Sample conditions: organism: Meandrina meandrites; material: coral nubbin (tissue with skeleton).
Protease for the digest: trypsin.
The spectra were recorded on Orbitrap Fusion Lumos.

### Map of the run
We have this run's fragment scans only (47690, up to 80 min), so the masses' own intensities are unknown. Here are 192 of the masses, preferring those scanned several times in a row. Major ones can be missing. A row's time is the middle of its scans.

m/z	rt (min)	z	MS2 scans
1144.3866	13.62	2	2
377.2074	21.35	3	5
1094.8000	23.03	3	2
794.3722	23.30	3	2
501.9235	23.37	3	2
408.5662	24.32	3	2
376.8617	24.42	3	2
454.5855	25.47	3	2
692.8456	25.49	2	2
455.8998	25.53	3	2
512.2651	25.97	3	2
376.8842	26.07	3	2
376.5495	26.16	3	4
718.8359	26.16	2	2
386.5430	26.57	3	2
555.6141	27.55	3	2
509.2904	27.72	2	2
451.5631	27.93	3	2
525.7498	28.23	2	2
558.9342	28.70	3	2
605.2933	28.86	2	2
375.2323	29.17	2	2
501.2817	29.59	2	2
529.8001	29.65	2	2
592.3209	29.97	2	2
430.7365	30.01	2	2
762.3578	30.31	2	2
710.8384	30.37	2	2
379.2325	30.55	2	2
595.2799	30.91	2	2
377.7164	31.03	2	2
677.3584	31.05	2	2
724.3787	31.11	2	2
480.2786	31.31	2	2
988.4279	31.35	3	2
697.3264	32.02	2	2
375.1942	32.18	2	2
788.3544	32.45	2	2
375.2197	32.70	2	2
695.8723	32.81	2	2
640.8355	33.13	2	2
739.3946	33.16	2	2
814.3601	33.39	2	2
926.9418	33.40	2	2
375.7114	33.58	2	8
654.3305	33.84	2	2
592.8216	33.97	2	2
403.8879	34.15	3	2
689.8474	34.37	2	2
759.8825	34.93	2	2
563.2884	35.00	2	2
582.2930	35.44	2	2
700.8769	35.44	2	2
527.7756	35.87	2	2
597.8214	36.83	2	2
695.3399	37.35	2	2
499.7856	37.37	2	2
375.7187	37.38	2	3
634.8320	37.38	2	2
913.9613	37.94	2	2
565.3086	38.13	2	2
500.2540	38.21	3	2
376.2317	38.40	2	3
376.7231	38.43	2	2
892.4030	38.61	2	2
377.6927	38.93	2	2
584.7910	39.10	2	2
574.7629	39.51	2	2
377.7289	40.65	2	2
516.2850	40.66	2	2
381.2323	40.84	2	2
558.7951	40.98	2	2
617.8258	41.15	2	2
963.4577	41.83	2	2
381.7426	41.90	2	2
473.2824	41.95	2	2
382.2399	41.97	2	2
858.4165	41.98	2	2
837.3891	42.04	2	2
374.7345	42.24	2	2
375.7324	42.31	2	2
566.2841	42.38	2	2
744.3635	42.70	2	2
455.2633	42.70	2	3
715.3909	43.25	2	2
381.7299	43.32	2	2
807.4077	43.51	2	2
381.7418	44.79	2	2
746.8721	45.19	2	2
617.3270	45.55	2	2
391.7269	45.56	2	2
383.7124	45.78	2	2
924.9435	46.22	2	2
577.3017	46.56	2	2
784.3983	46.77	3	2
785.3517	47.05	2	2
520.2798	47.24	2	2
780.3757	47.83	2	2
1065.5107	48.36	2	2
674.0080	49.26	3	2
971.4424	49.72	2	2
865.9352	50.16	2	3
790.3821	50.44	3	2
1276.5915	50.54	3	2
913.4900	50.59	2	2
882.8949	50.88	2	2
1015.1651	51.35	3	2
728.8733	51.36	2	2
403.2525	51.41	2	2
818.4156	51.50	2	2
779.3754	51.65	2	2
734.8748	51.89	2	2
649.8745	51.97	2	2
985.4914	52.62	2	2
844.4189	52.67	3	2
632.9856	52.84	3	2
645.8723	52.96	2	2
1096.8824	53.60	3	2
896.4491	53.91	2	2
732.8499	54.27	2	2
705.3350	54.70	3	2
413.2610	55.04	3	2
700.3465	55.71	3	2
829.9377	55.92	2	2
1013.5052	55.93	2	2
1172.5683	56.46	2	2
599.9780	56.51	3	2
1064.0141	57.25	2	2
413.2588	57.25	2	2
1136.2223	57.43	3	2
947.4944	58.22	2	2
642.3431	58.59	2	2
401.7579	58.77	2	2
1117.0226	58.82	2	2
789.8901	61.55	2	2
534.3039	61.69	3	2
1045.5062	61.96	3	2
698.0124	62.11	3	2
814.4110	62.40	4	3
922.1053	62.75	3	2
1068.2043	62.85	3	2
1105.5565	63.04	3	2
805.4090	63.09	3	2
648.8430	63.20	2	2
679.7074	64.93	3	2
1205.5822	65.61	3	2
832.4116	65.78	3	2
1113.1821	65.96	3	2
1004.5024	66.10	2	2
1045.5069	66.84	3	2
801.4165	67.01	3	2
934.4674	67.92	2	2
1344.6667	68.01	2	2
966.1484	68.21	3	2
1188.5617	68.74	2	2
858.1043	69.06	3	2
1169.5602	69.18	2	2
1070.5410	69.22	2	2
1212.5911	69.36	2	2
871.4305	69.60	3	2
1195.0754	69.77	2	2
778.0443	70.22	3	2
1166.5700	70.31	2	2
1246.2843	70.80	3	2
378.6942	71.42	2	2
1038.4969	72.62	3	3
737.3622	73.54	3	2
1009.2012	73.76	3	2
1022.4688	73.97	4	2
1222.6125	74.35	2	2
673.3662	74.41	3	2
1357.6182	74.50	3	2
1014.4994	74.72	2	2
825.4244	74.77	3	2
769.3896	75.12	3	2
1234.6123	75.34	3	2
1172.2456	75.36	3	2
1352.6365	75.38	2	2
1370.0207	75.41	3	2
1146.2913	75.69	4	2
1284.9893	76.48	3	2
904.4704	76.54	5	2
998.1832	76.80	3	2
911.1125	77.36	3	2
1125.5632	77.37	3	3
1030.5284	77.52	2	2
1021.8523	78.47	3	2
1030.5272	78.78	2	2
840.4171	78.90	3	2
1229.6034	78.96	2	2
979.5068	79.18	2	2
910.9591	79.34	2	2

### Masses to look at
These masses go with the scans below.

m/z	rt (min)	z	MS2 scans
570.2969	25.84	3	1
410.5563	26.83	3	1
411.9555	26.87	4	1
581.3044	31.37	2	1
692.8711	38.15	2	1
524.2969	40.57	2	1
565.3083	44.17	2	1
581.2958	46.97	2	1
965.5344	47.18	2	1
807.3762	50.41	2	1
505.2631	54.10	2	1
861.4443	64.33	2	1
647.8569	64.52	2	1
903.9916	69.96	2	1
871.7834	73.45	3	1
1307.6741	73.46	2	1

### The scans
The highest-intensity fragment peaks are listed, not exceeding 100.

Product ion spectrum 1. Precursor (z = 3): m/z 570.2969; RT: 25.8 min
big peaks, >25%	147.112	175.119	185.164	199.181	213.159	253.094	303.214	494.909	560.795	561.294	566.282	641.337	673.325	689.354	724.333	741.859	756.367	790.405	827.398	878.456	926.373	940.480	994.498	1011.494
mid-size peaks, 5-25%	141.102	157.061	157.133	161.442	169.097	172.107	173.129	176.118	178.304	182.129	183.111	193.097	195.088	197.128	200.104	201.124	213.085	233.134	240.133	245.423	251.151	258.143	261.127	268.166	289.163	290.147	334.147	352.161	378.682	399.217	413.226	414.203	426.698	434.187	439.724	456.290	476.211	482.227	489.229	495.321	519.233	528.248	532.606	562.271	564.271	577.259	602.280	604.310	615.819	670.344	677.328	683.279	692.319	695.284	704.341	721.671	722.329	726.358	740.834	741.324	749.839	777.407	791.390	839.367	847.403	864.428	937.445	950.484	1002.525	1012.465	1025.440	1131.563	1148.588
Candidate peptides:
1) ILHDVHGFTEQEKR (0.99)
Ion assignments:
| m/z | ion |
|---|---|
| 175.119 | y1 |
| 303.214 | y2 |
| 689.354 | y5 |
| 790.405 | y6 |
| 994.498 | y8 |
| 1131.563 | y9 |
| 566.282 | y9++ |
| 615.819 | y10++ |
| 673.325 | y11++ |
| 741.859 | y12++ |
| 494.909 | y12+++ |
| 532.606 | y13+++ |
| 240.133 | b4++ |
| 1002.525 | b9-H2O |
| 199.181 | a2 |
| 352.161 | int HDV |

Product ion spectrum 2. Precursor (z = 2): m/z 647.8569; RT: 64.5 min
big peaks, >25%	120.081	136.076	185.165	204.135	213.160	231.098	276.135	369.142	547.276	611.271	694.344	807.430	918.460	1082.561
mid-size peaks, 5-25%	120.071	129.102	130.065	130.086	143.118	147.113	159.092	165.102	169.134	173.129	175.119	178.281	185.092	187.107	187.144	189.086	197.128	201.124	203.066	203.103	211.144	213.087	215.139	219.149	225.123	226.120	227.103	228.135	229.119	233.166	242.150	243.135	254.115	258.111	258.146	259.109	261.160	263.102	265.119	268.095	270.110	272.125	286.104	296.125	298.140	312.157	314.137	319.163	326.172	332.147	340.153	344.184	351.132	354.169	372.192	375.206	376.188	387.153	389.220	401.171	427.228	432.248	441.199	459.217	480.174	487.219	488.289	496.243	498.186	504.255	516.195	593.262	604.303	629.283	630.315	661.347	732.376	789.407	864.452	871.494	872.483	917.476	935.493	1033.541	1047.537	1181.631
Candidate peptides:
1) IVFQLFDLDGK (0.99)
Ion assignments:
| m/z | ion |
|---|---|
| 147.113 | y1 |
| 204.135 | y2 |
| 319.163 | y3 |
| 432.248 | y4 |
| 547.276 | y5 |
| 694.344 | y6 |
| 807.430 | y7 |
| 935.493 | y8 |
| 1082.561 | y9 |
| 1181.631 | y10 |
| 213.160 | b2 |
| 488.289 | b4 |
| 129.102 | y1-H2O |
| 130.086 | y1-NH3 |
| 187.107 | y2-NH3 |
| 789.407 | y7-H2O |
| 917.476 | y8-H2O |
| 918.460 | y8-NH3 |
| 185.165 | a2 |
| 201.124 | int DL-CO |
| 229.119 | int DL |
| 233.166 | int LF-CO |
| 242.150 | int QL |
| 261.160 | int LF |
| 263.102 | int FD |
| 276.135 | int FQ |
| 375.206 | int VFQ |
| 376.188 | int LFD |
| 389.220 | int FQL |
| 401.171 | int DLDG |
| 120.081 | imm(F) |

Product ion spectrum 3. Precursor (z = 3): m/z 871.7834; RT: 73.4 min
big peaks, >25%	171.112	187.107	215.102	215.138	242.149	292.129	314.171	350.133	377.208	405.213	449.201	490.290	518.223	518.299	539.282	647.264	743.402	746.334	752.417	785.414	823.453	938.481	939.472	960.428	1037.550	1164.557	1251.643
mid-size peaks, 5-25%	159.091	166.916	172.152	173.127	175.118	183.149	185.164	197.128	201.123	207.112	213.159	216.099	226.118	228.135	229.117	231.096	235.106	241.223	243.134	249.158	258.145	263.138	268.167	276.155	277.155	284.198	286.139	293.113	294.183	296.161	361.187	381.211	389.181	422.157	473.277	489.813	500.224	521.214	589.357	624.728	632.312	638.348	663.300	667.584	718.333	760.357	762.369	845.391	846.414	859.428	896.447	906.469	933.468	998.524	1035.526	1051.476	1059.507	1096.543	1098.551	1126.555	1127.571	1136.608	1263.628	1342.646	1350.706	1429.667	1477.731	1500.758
Candidate peptides:
1) IGAYLPGAYEEVVDVVN(deam)AYVLTEK (0.99)
Ion assignments:
| m/z | ion |
|---|---|
| 276.155 | y2 |
| 377.208 | y3 |
| 490.290 | y4 |
| 589.357 | y5 |
| 752.417 | y6 |
| 823.453 | y7 |
| 938.481 | y8 |
| 1037.550 | y9 |
| 1136.608 | y10 |
| 1251.643 | y11 |
| 1350.706 | y12 |
| 171.112 | b2 |
| 242.149 | b3 |
| 405.213 | b4 |
| 518.299 | b5 |
| 743.402 | b8 |
| 906.469 | b9 |
| 1035.526 | b10 |
| 1164.557 | b11 |
| 1263.628 | b12 |
| 1477.731 | b14 |
| 258.145 | y2-H2O |
| 1096.543 | y20-NH3++ |
| 226.118 | int PGA |
| 268.167 | int LPG |
| 286.139 | int VN(deam)A |
| 292.129 | int GAY |
| 314.171 | int VVD |
| 350.133 | int N(deam)AY |
| 389.181 | int PGAY |
| 422.157 | int YEE |
| 449.201 | int VN(deam)AY |
| 518.223 | int PGAYE |
| 647.264 | int PGAYEE |

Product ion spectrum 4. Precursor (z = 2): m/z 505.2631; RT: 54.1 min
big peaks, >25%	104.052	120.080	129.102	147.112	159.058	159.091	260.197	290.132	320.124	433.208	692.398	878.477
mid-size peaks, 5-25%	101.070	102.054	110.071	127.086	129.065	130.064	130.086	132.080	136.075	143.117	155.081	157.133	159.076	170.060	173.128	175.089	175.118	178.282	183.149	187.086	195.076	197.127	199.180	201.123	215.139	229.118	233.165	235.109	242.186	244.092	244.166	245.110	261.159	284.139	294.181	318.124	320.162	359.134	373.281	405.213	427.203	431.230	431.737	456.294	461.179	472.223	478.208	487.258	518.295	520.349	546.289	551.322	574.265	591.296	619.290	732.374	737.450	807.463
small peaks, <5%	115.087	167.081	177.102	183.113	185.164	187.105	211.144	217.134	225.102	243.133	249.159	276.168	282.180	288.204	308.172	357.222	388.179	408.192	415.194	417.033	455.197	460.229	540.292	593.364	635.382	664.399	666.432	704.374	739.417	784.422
Candidate peptides:
1) MWGDFIIK (0.99)
Ion assignments:
| m/z | ion |
|---|---|
| 147.112 | y1 |
| 260.197 | y2 |
| 373.281 | y3 |
| 520.349 | y4 |
| 635.382 | y5 |
| 692.398 | y6 |
| 878.477 | y7 |
| 318.124 | b2 |
| 129.102 | y1-H2O |
| 130.086 | y1-NH3 |
| 242.186 | y2-H2O |
| 431.230 | y7-NH3++ |
| 290.132 | a2 |
| 233.165 | int FI-CO |
| 261.159 | int FI |
| 320.124 | int GDF |
| 359.134 | int WGD |
| 433.208 | int GDFI |
| 104.052 | imm(M) |
| 120.080 | imm(F) |
| 159.091 | imm(W) |

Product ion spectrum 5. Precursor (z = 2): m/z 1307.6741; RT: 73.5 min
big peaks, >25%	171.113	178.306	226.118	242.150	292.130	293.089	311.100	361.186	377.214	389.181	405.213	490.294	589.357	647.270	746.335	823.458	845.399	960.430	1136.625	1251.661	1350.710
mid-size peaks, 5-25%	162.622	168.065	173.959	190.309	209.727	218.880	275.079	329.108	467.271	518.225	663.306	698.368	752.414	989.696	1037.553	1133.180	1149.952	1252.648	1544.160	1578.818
Candidate peptides:
1) IGAYLPGAYEEVVDVVN(deam)AYVLTEK at M+1 (0.90)
Ion assignments:
| m/z | ion |
|---|---|
| 490.294 | y4 |
| 589.357 | y5 |
| 752.414 | y6 |
| 823.458 | y7 |
| 1037.553 | y9 |
| 1136.625 | y10 |
| 1251.661 | y11 |
| 1350.710 | y12 |
| 1578.818 | y14 |
| 171.113 | b2 |
| 242.150 | b3 |
| 405.213 | b4 |
| 226.118 | int PGA |
| 292.130 | int GAY |
| 389.181 | int PGAY |
| 518.225 | int PGAYE |
| 647.270 | int PGAYEE |

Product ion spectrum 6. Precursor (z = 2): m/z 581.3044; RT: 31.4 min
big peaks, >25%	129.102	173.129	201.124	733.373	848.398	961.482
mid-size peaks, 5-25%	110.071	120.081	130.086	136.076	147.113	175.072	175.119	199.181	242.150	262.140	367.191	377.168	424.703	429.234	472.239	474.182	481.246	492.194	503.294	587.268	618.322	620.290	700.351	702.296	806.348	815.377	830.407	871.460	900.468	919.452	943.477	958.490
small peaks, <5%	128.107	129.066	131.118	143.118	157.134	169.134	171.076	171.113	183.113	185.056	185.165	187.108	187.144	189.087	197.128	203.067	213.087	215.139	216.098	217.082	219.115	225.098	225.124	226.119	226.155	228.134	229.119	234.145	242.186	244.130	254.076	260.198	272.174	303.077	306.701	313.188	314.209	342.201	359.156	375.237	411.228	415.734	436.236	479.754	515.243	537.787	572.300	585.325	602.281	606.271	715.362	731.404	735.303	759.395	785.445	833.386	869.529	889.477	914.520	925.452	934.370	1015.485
Candidate peptides:
1) SIIDLKDDDK (0.99)
Ion assignments:
| m/z | ion |
|---|---|
| 147.113 | y1 |
| 262.140 | y2 |
| 377.168 | y3 |
| 492.194 | y4 |
| 620.290 | y5 |
| 733.373 | y6 |
| 367.191 | y6++ |
| 848.398 | y7 |
| 424.703 | y7++ |
| 961.482 | y8 |
| 481.246 | y8++ |
| 537.787 | y9++ |
| 201.124 | b2 |
| 314.209 | b3 |
| 429.234 | b4 |
| 785.445 | b7 |
| 900.468 | b8 |
| 129.102 | y1-H2O |
| 130.086 | y1-NH3 |
| 244.130 | y2-H2O |
| 359.156 | y3-H2O |
| 474.182 | y4-H2O |
| 602.281 | y5-H2O |
| 715.362 | y6-H2O |
| 943.477 | y8-H2O |
| 472.239 | y8-H2O++ |
| 183.113 | b2-H2O |
| 411.228 | b4-H2O |
| 173.129 | a2 |
| 572.300 | precursor-H2O++ |
| 229.119 | int ID |
| 242.186 | int LK |
| 342.201 | int IID |

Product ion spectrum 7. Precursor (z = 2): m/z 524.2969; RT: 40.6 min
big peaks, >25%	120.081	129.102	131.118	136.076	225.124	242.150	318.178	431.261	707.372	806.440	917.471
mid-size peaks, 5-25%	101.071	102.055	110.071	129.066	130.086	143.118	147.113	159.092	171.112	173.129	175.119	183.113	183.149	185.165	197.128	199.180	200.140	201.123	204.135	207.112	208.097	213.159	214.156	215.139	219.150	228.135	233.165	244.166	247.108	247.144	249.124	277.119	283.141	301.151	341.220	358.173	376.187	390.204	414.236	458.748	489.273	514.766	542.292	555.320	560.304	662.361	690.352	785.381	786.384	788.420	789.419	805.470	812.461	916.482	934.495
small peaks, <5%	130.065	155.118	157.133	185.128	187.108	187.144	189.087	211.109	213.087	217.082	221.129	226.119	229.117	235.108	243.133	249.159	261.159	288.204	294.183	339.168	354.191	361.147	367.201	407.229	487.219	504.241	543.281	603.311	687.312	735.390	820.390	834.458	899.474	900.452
Candidate peptides:
1) IQVFELNGK (0.99)
Ion assignments:
| m/z | ion |
|---|---|
| 147.113 | y1 |
| 204.135 | y2 |
| 318.178 | y3 |
| 431.261 | y4 |
| 560.304 | y5 |
| 707.372 | y6 |
| 354.191 | y6++ |
| 806.440 | y7 |
| 934.495 | y8 |
| 242.150 | b2 |
| 341.220 | b3 |
| 129.102 | y1-H2O |
| 130.086 | y1-NH3 |
| 187.108 | y2-NH3 |
| 301.151 | y3-NH3 |
| 414.236 | y4-NH3 |
| 542.292 | y5-H2O |
| 543.281 | y5-NH3 |
| 690.352 | y6-NH3 |
| 789.419 | y7-NH3 |
| 916.482 | y8-H2O |
| 917.471 | y8-NH3 |
| 458.748 | y8-H2O++ |
| 225.124 | b2-NH3 |
| 214.156 | a2 |
| 200.140 | int QV-CO |
| 215.139 | int EL-CO |
| 219.150 | int VF-CO |
| 228.135 | int QV |
| 243.133 | int EL |
| 247.144 | int VF |
| 249.124 | int FE-CO |
| 277.119 | int FE |
| 376.187 | int VFE |
| 390.204 | int FEL |
| 489.273 | int VFEL |
| 504.241 | int QVFE |
| 101.071 | imm(Q) |
| 102.055 | imm(E) |
| 120.081 | imm(F) |

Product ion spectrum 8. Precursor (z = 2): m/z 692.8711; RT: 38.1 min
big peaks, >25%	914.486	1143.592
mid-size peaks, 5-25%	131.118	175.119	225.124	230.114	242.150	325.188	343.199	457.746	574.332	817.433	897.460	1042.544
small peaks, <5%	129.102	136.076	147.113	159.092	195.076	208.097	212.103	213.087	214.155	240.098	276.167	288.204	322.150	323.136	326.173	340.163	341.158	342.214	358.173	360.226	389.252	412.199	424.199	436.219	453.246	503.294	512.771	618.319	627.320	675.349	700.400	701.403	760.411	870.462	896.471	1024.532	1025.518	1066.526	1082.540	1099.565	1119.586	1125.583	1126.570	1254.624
Candidate peptides:
1) IQTQPGWANTLR (0.99)
Ion assignments:
| m/z | ion |
|---|---|
| 175.119 | y1 |
| 288.204 | y2 |
| 389.252 | y3 |
| 503.294 | y4 |
| 574.332 | y5 |
| 760.411 | y6 |
| 817.433 | y7 |
| 914.486 | y8 |
| 457.746 | y8++ |
| 1042.544 | y9 |
| 1143.592 | y10 |
| 242.150 | b2 |
| 343.199 | b3 |
| 896.471 | y8-H2O |
| 897.460 | y8-NH3 |
| 1024.532 | y9-H2O |
| 1025.518 | y9-NH3 |
| 512.771 | y9-H2O++ |
| 1125.583 | y10-H2O |
| 1126.570 | y10-NH3 |
| 1254.624 | y11-NH3 |
| 627.320 | y11-H2O++ |
| 225.124 | b2-NH3 |
| 325.188 | b3-H2O |
| 326.173 | b3-NH3 |
| 453.246 | b4-H2O |
| 214.155 | a2 |
| 212.103 | int QT-H2O |
| 230.114 | int QT |
| 340.163 | int QTQ-H2O |
| 358.173 | int QTQ |
| 412.199 | int PGWA |
| 159.092 | imm(W) |

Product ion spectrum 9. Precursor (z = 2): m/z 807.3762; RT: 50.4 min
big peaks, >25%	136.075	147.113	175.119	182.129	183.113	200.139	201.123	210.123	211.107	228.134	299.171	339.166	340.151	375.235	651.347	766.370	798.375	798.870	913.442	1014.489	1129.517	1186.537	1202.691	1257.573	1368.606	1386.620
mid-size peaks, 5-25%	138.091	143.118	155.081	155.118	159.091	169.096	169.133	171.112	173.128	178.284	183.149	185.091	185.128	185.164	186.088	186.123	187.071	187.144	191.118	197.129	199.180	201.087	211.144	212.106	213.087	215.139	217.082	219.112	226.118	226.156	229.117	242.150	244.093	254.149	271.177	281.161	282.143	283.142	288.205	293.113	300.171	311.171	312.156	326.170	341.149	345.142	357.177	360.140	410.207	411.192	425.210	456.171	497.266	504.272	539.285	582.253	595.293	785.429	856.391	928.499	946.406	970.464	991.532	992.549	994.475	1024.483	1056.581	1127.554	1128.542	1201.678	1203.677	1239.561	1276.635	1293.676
Candidate peptides:
1) QVEAGDTFDFESLR (0.99)
Ion assignments:
| m/z | ion |
|---|---|
| 175.119 | y1 |
| 288.205 | y2 |
| 375.235 | y3 |
| 504.272 | y4 |
| 651.347 | y5 |
| 766.370 | y6 |
| 913.442 | y7 |
| 1014.489 | y8 |
| 1129.517 | y9 |
| 1186.537 | y10 |
| 1257.573 | y11 |
| 1386.620 | y12 |
| 228.134 | b2 |
| 357.177 | b3 |
| 271.177 | y2-NH3 |
| 1239.561 | y11-H2O |
| 1368.606 | y12-H2O |
| 210.123 | b2-H2O |
| 211.107 | b2-NH3 |
| 339.166 | b3-H2O |
| 340.151 | b3-NH3 |
| 410.207 | b4-H2O |
| 411.192 | b4-NH3 |
| 582.253 | b6-H2O |
| 200.139 | a2 |
| 798.375 | precursor-H2O++ |
| 798.870 | precursor-NH3++ |
| 173.128 | int SL-CO |
| 183.113 | int SL-H2O |
| 201.087 | int EA |
| 201.123 | int SL |
| 217.082 | int DT |
| 229.117 | int VE |
| 244.093 | int AGD |
| 345.142 | int AGDT |

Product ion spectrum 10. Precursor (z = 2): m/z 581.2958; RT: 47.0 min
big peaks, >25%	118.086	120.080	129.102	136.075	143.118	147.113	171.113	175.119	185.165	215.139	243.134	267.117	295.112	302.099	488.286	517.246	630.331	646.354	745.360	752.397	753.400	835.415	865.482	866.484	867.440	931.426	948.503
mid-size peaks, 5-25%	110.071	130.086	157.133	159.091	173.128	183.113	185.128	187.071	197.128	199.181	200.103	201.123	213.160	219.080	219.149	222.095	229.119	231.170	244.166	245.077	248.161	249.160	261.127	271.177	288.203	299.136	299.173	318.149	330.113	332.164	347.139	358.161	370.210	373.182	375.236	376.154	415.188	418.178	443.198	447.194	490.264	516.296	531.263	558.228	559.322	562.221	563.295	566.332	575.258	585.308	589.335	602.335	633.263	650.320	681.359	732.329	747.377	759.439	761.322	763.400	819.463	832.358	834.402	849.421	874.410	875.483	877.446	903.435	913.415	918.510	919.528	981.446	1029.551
Candidate peptides:
1) VAQAM(ox)IDEGLV (0.99)
Ion assignments:
| m/z | ion |
|---|---|
| 118.086 | y1 |
| 231.170 | y2 |
| 171.113 | b2 |
| 299.173 | b3 |
| 370.210 | b4 |
| 517.246 | b5 |
| 630.331 | b6 |
| 745.360 | b7 |
| 874.410 | b8 |
| 931.426 | b9 |
| 213.160 | y2-H2O |
| 566.332 | b6-CH4SO |
| 681.359 | b7-CH4SO |
| 913.415 | b9-H2O |
| 143.118 | a2 |
| 271.177 | a3 |
| 602.335 | a6 |
| 302.099 | int DEG |
| 332.164 | int AM(ox)I |
| 347.139 | int QAM(ox) |
| 358.161 | int IDE |
| 376.154 | int M(ox)ID |
| 418.178 | int AQAM(ox) |
| 447.194 | int AM(ox)ID |

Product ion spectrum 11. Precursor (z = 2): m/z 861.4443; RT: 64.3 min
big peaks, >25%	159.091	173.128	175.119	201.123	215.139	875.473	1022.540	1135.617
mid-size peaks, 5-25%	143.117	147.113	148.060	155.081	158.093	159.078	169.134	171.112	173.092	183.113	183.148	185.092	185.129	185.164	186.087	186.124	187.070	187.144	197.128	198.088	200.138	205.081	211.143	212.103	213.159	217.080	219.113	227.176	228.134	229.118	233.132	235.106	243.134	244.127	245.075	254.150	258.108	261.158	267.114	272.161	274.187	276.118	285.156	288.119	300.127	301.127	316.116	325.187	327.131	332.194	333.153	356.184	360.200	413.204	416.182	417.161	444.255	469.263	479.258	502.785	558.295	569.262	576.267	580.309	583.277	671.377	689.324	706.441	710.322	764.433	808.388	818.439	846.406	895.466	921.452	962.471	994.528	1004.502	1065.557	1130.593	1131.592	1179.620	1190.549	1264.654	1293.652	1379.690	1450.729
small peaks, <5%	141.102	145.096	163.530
Candidate peptides:
1) AVTADELFGFINPATR (0.99)
Ion assignments:
| m/z | ion |
|---|---|
| 175.119 | y1 |
| 444.255 | y4 |
| 558.295 | y5 |
| 671.377 | y6 |
| 818.439 | y7 |
| 875.473 | y8 |
| 1022.540 | y9 |
| 1135.617 | y10 |
| 1264.654 | y11 |
| 1379.690 | y12 |
| 1450.729 | y13 |
| 171.112 | b2 |
| 272.161 | b3 |
| 158.093 | y1-NH3 |
| 254.150 | b3-H2O |
| 325.187 | b4-H2O |
| 569.262 | b6-H2O |
| 143.117 | a2 |
| 288.119 | int TAD |
| 417.161 | int TADE |

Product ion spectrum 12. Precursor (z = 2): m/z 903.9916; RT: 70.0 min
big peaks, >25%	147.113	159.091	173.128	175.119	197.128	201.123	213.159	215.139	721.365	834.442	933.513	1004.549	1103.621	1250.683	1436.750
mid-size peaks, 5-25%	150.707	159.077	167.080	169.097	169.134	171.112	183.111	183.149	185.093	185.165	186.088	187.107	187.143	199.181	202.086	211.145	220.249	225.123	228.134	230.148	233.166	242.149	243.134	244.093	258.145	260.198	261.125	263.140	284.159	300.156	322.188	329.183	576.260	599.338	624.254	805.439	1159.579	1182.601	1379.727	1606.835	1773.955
Candidate peptides:
1) TVGLGEFIGVLNGVEFR (0.99)
Ion assignments:
| m/z | ion |
|---|---|
| 175.119 | y1 |
| 322.188 | y2 |
| 721.365 | y6 |
| 834.442 | y7 |
| 933.513 | y8 |
| 1103.621 | y10 |
| 1250.683 | y11 |
| 1379.727 | y12 |
| 1436.750 | y13 |
| 1606.835 | y15 |
| 201.123 | b2 |
| 258.145 | b3 |
| 183.111 | b2-H2O |
| 173.128 | a2 |
| 230.148 | a3 |
| 228.134 | int GLG |
| 300.156 | int LGE |

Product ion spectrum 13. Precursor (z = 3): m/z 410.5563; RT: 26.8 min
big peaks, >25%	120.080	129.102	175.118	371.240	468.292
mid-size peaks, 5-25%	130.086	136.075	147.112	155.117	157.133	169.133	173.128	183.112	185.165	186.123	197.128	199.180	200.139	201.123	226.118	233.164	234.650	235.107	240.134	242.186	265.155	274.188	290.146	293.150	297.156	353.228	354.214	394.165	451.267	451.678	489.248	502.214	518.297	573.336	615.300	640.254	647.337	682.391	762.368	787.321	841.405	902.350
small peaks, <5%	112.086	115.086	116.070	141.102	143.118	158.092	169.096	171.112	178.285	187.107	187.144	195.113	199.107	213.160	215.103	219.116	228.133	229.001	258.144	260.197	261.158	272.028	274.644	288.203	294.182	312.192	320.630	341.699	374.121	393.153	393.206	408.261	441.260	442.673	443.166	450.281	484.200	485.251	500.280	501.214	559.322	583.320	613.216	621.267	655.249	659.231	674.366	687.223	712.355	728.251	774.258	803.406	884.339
Candidate peptides:
1) FLKEEN(deam)PPVR (0.99)
Ion assignments:
| m/z | ion |
|---|---|
| 175.118 | y1 |
| 274.188 | y2 |
| 371.240 | y3 |
| 186.123 | y3++ |
| 468.292 | y4 |
| 234.650 | y4++ |
| 583.320 | y5 |
| 712.355 | y6 |
| 841.405 | y7 |
| 485.251 | y8++ |
| 261.158 | b2 |
| 518.297 | b4 |
| 647.337 | b5 |
| 762.368 | b6 |
| 158.092 | y1-NH3 |
| 353.228 | y3-H2O |
| 354.214 | y3-NH3 |
| 450.281 | y4-H2O |
| 451.267 | y4-NH3 |
| 500.280 | b4-H2O |
| 233.164 | a2 |
| 169.133 | int PV-CO |
| 195.113 | int PP |
| 197.128 | int PV |
| 240.134 | int KE-H2O |
| 242.186 | int LK |
| 258.144 | int KE |
| 294.182 | int PPV |
| 374.121 | int EEN(deam) |
| 502.214 | int KEEN(deam) |
| 112.086 | imm(R-NH3) |
| 120.080 | imm(F) |

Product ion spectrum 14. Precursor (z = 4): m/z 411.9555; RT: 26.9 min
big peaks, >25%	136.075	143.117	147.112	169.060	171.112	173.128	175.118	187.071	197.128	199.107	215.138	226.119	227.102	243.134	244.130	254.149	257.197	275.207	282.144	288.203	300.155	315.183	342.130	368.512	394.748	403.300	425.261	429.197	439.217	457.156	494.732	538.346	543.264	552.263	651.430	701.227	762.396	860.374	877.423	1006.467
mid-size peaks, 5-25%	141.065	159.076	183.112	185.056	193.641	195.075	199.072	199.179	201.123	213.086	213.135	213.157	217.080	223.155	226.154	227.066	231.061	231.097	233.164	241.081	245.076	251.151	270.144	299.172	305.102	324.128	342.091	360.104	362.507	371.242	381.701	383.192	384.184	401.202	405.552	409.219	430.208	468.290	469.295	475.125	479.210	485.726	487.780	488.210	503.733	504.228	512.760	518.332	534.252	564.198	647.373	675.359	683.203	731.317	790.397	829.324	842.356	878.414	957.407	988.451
Candidate peptides:
1) EGLELPEDEDDKKK (0.99)
Ion assignments:
| m/z | ion |
|---|---|
| 147.112 | y1 |
| 275.207 | y2 |
| 403.300 | y3 |
| 518.332 | y4 |
| 762.396 | y6 |
| 381.701 | y6++ |
| 877.423 | y7 |
| 439.217 | y7++ |
| 1006.467 | y8 |
| 503.733 | y8++ |
| 552.263 | y9++ |
| 368.512 | y9+++ |
| 187.071 | b2 |
| 300.155 | b3 |
| 429.197 | b4 |
| 257.197 | y2-H2O |
| 193.641 | y3-NH3++ |
| 251.151 | y4-NH3++ |
| 430.208 | y7-H2O++ |
| 988.451 | y8-H2O |
| 494.732 | y8-H2O++ |
| 543.264 | y9-H2O++ |
| 169.060 | b2-H2O |
| 282.144 | b3-H2O |
| 159.076 | a2 |
| 401.202 | a4 |
| 342.091 | int DED-H2O |
| 342.130 | int PED |
| 360.104 | int DED |
| 701.227 | int PEDEDD |

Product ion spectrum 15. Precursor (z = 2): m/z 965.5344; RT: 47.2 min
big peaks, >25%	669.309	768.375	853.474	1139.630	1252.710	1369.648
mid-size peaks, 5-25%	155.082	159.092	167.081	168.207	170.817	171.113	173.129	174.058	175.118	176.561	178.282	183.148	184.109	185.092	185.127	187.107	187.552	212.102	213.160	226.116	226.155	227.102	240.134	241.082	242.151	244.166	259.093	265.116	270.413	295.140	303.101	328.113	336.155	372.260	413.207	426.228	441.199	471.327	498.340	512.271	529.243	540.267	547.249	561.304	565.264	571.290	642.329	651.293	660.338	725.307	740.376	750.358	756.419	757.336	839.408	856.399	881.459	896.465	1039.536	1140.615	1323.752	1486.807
Candidate peptides:
1) IGATTYALPDDLVEVKPK (0.99)
Ion assignments:
| m/z | ion |
|---|---|
| 244.166 | y2 |
| 372.260 | y3 |
| 471.327 | y4 |
| 1139.630 | y10 |
| 1252.710 | y11 |
| 1323.752 | y12 |
| 1486.807 | y13 |
| 171.113 | b2 |
| 242.151 | b3 |
| 226.155 | y2-H2O |
| 660.338 | b7-H2O |
| 328.113 | int PDD |
| 336.155 | int TYA |
| 441.199 | int LPDD |
| 540.267 | int PDDLV |
| 669.309 | int PDDLVE |

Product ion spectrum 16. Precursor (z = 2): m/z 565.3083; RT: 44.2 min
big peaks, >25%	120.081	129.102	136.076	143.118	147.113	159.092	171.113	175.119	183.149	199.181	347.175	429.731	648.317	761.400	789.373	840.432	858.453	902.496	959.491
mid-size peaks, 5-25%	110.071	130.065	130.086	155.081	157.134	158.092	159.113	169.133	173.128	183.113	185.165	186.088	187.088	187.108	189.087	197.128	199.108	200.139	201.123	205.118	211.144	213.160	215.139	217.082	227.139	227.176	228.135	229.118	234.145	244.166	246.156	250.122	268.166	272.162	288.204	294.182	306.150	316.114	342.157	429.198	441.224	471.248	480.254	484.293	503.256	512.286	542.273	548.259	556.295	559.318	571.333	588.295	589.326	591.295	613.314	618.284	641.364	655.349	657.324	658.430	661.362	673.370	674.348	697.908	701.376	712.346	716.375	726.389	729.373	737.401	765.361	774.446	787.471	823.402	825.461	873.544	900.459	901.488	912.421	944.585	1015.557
Candidate peptides:
1) AVTPLGPFPCK (0.99)
Ion assignments:
| m/z | ion |
|---|---|
| 147.113 | y1 |
| 250.122 | y2 |
| 347.175 | y3 |
| 591.295 | y5 |
| 648.317 | y6 |
| 761.400 | y7 |
| 858.453 | y8 |
| 429.731 | y8++ |
| 480.254 | y9++ |
| 171.113 | b2 |
| 272.162 | b3 |
| 129.102 | y1-H2O |
| 130.086 | y1-NH3 |
| 471.248 | y9-H2O++ |
| 143.118 | a2 |
| 244.166 | a3 |
| 155.081 | int GP |
| 173.128 | int VT-CO |
| 183.113 | int VT-H2O |
| 183.149 | int PL-CO |
| 199.108 | int TP |
| 201.123 | int VT |
| 211.144 | int PL |
| 268.166 | int PLG |
| 512.286 | int PLGPF |
| 120.081 | imm(F) |

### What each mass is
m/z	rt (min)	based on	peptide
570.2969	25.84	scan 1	ILHDVHGFTEQEKR
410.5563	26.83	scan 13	FLKEEN(deam)PPVR
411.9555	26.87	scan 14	EGLELPEDEDDKKK
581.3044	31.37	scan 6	SIIDLKDDDK
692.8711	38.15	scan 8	IQTQPGWANTLR
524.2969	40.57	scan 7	IQVFELNGK
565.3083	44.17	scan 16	AVTPLGPFPCK
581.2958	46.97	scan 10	VAQAM(ox)IDEGLV
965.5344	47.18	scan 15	IGATTYALPDDLVEVKPK
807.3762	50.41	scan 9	QVEAGDTFDFESLR
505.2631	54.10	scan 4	MWGDFIIK
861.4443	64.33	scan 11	AVTADELFGFINPATR
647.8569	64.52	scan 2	IVFQLFDLDGK
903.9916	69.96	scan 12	TVGLGEFIGVLNGVEFR
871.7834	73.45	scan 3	IGAYLPGAYEEVVDVVN(deam)AYVLTEK
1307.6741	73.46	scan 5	IGAYLPGAYEEVVDVVN(deam)AYVLTEK at M+1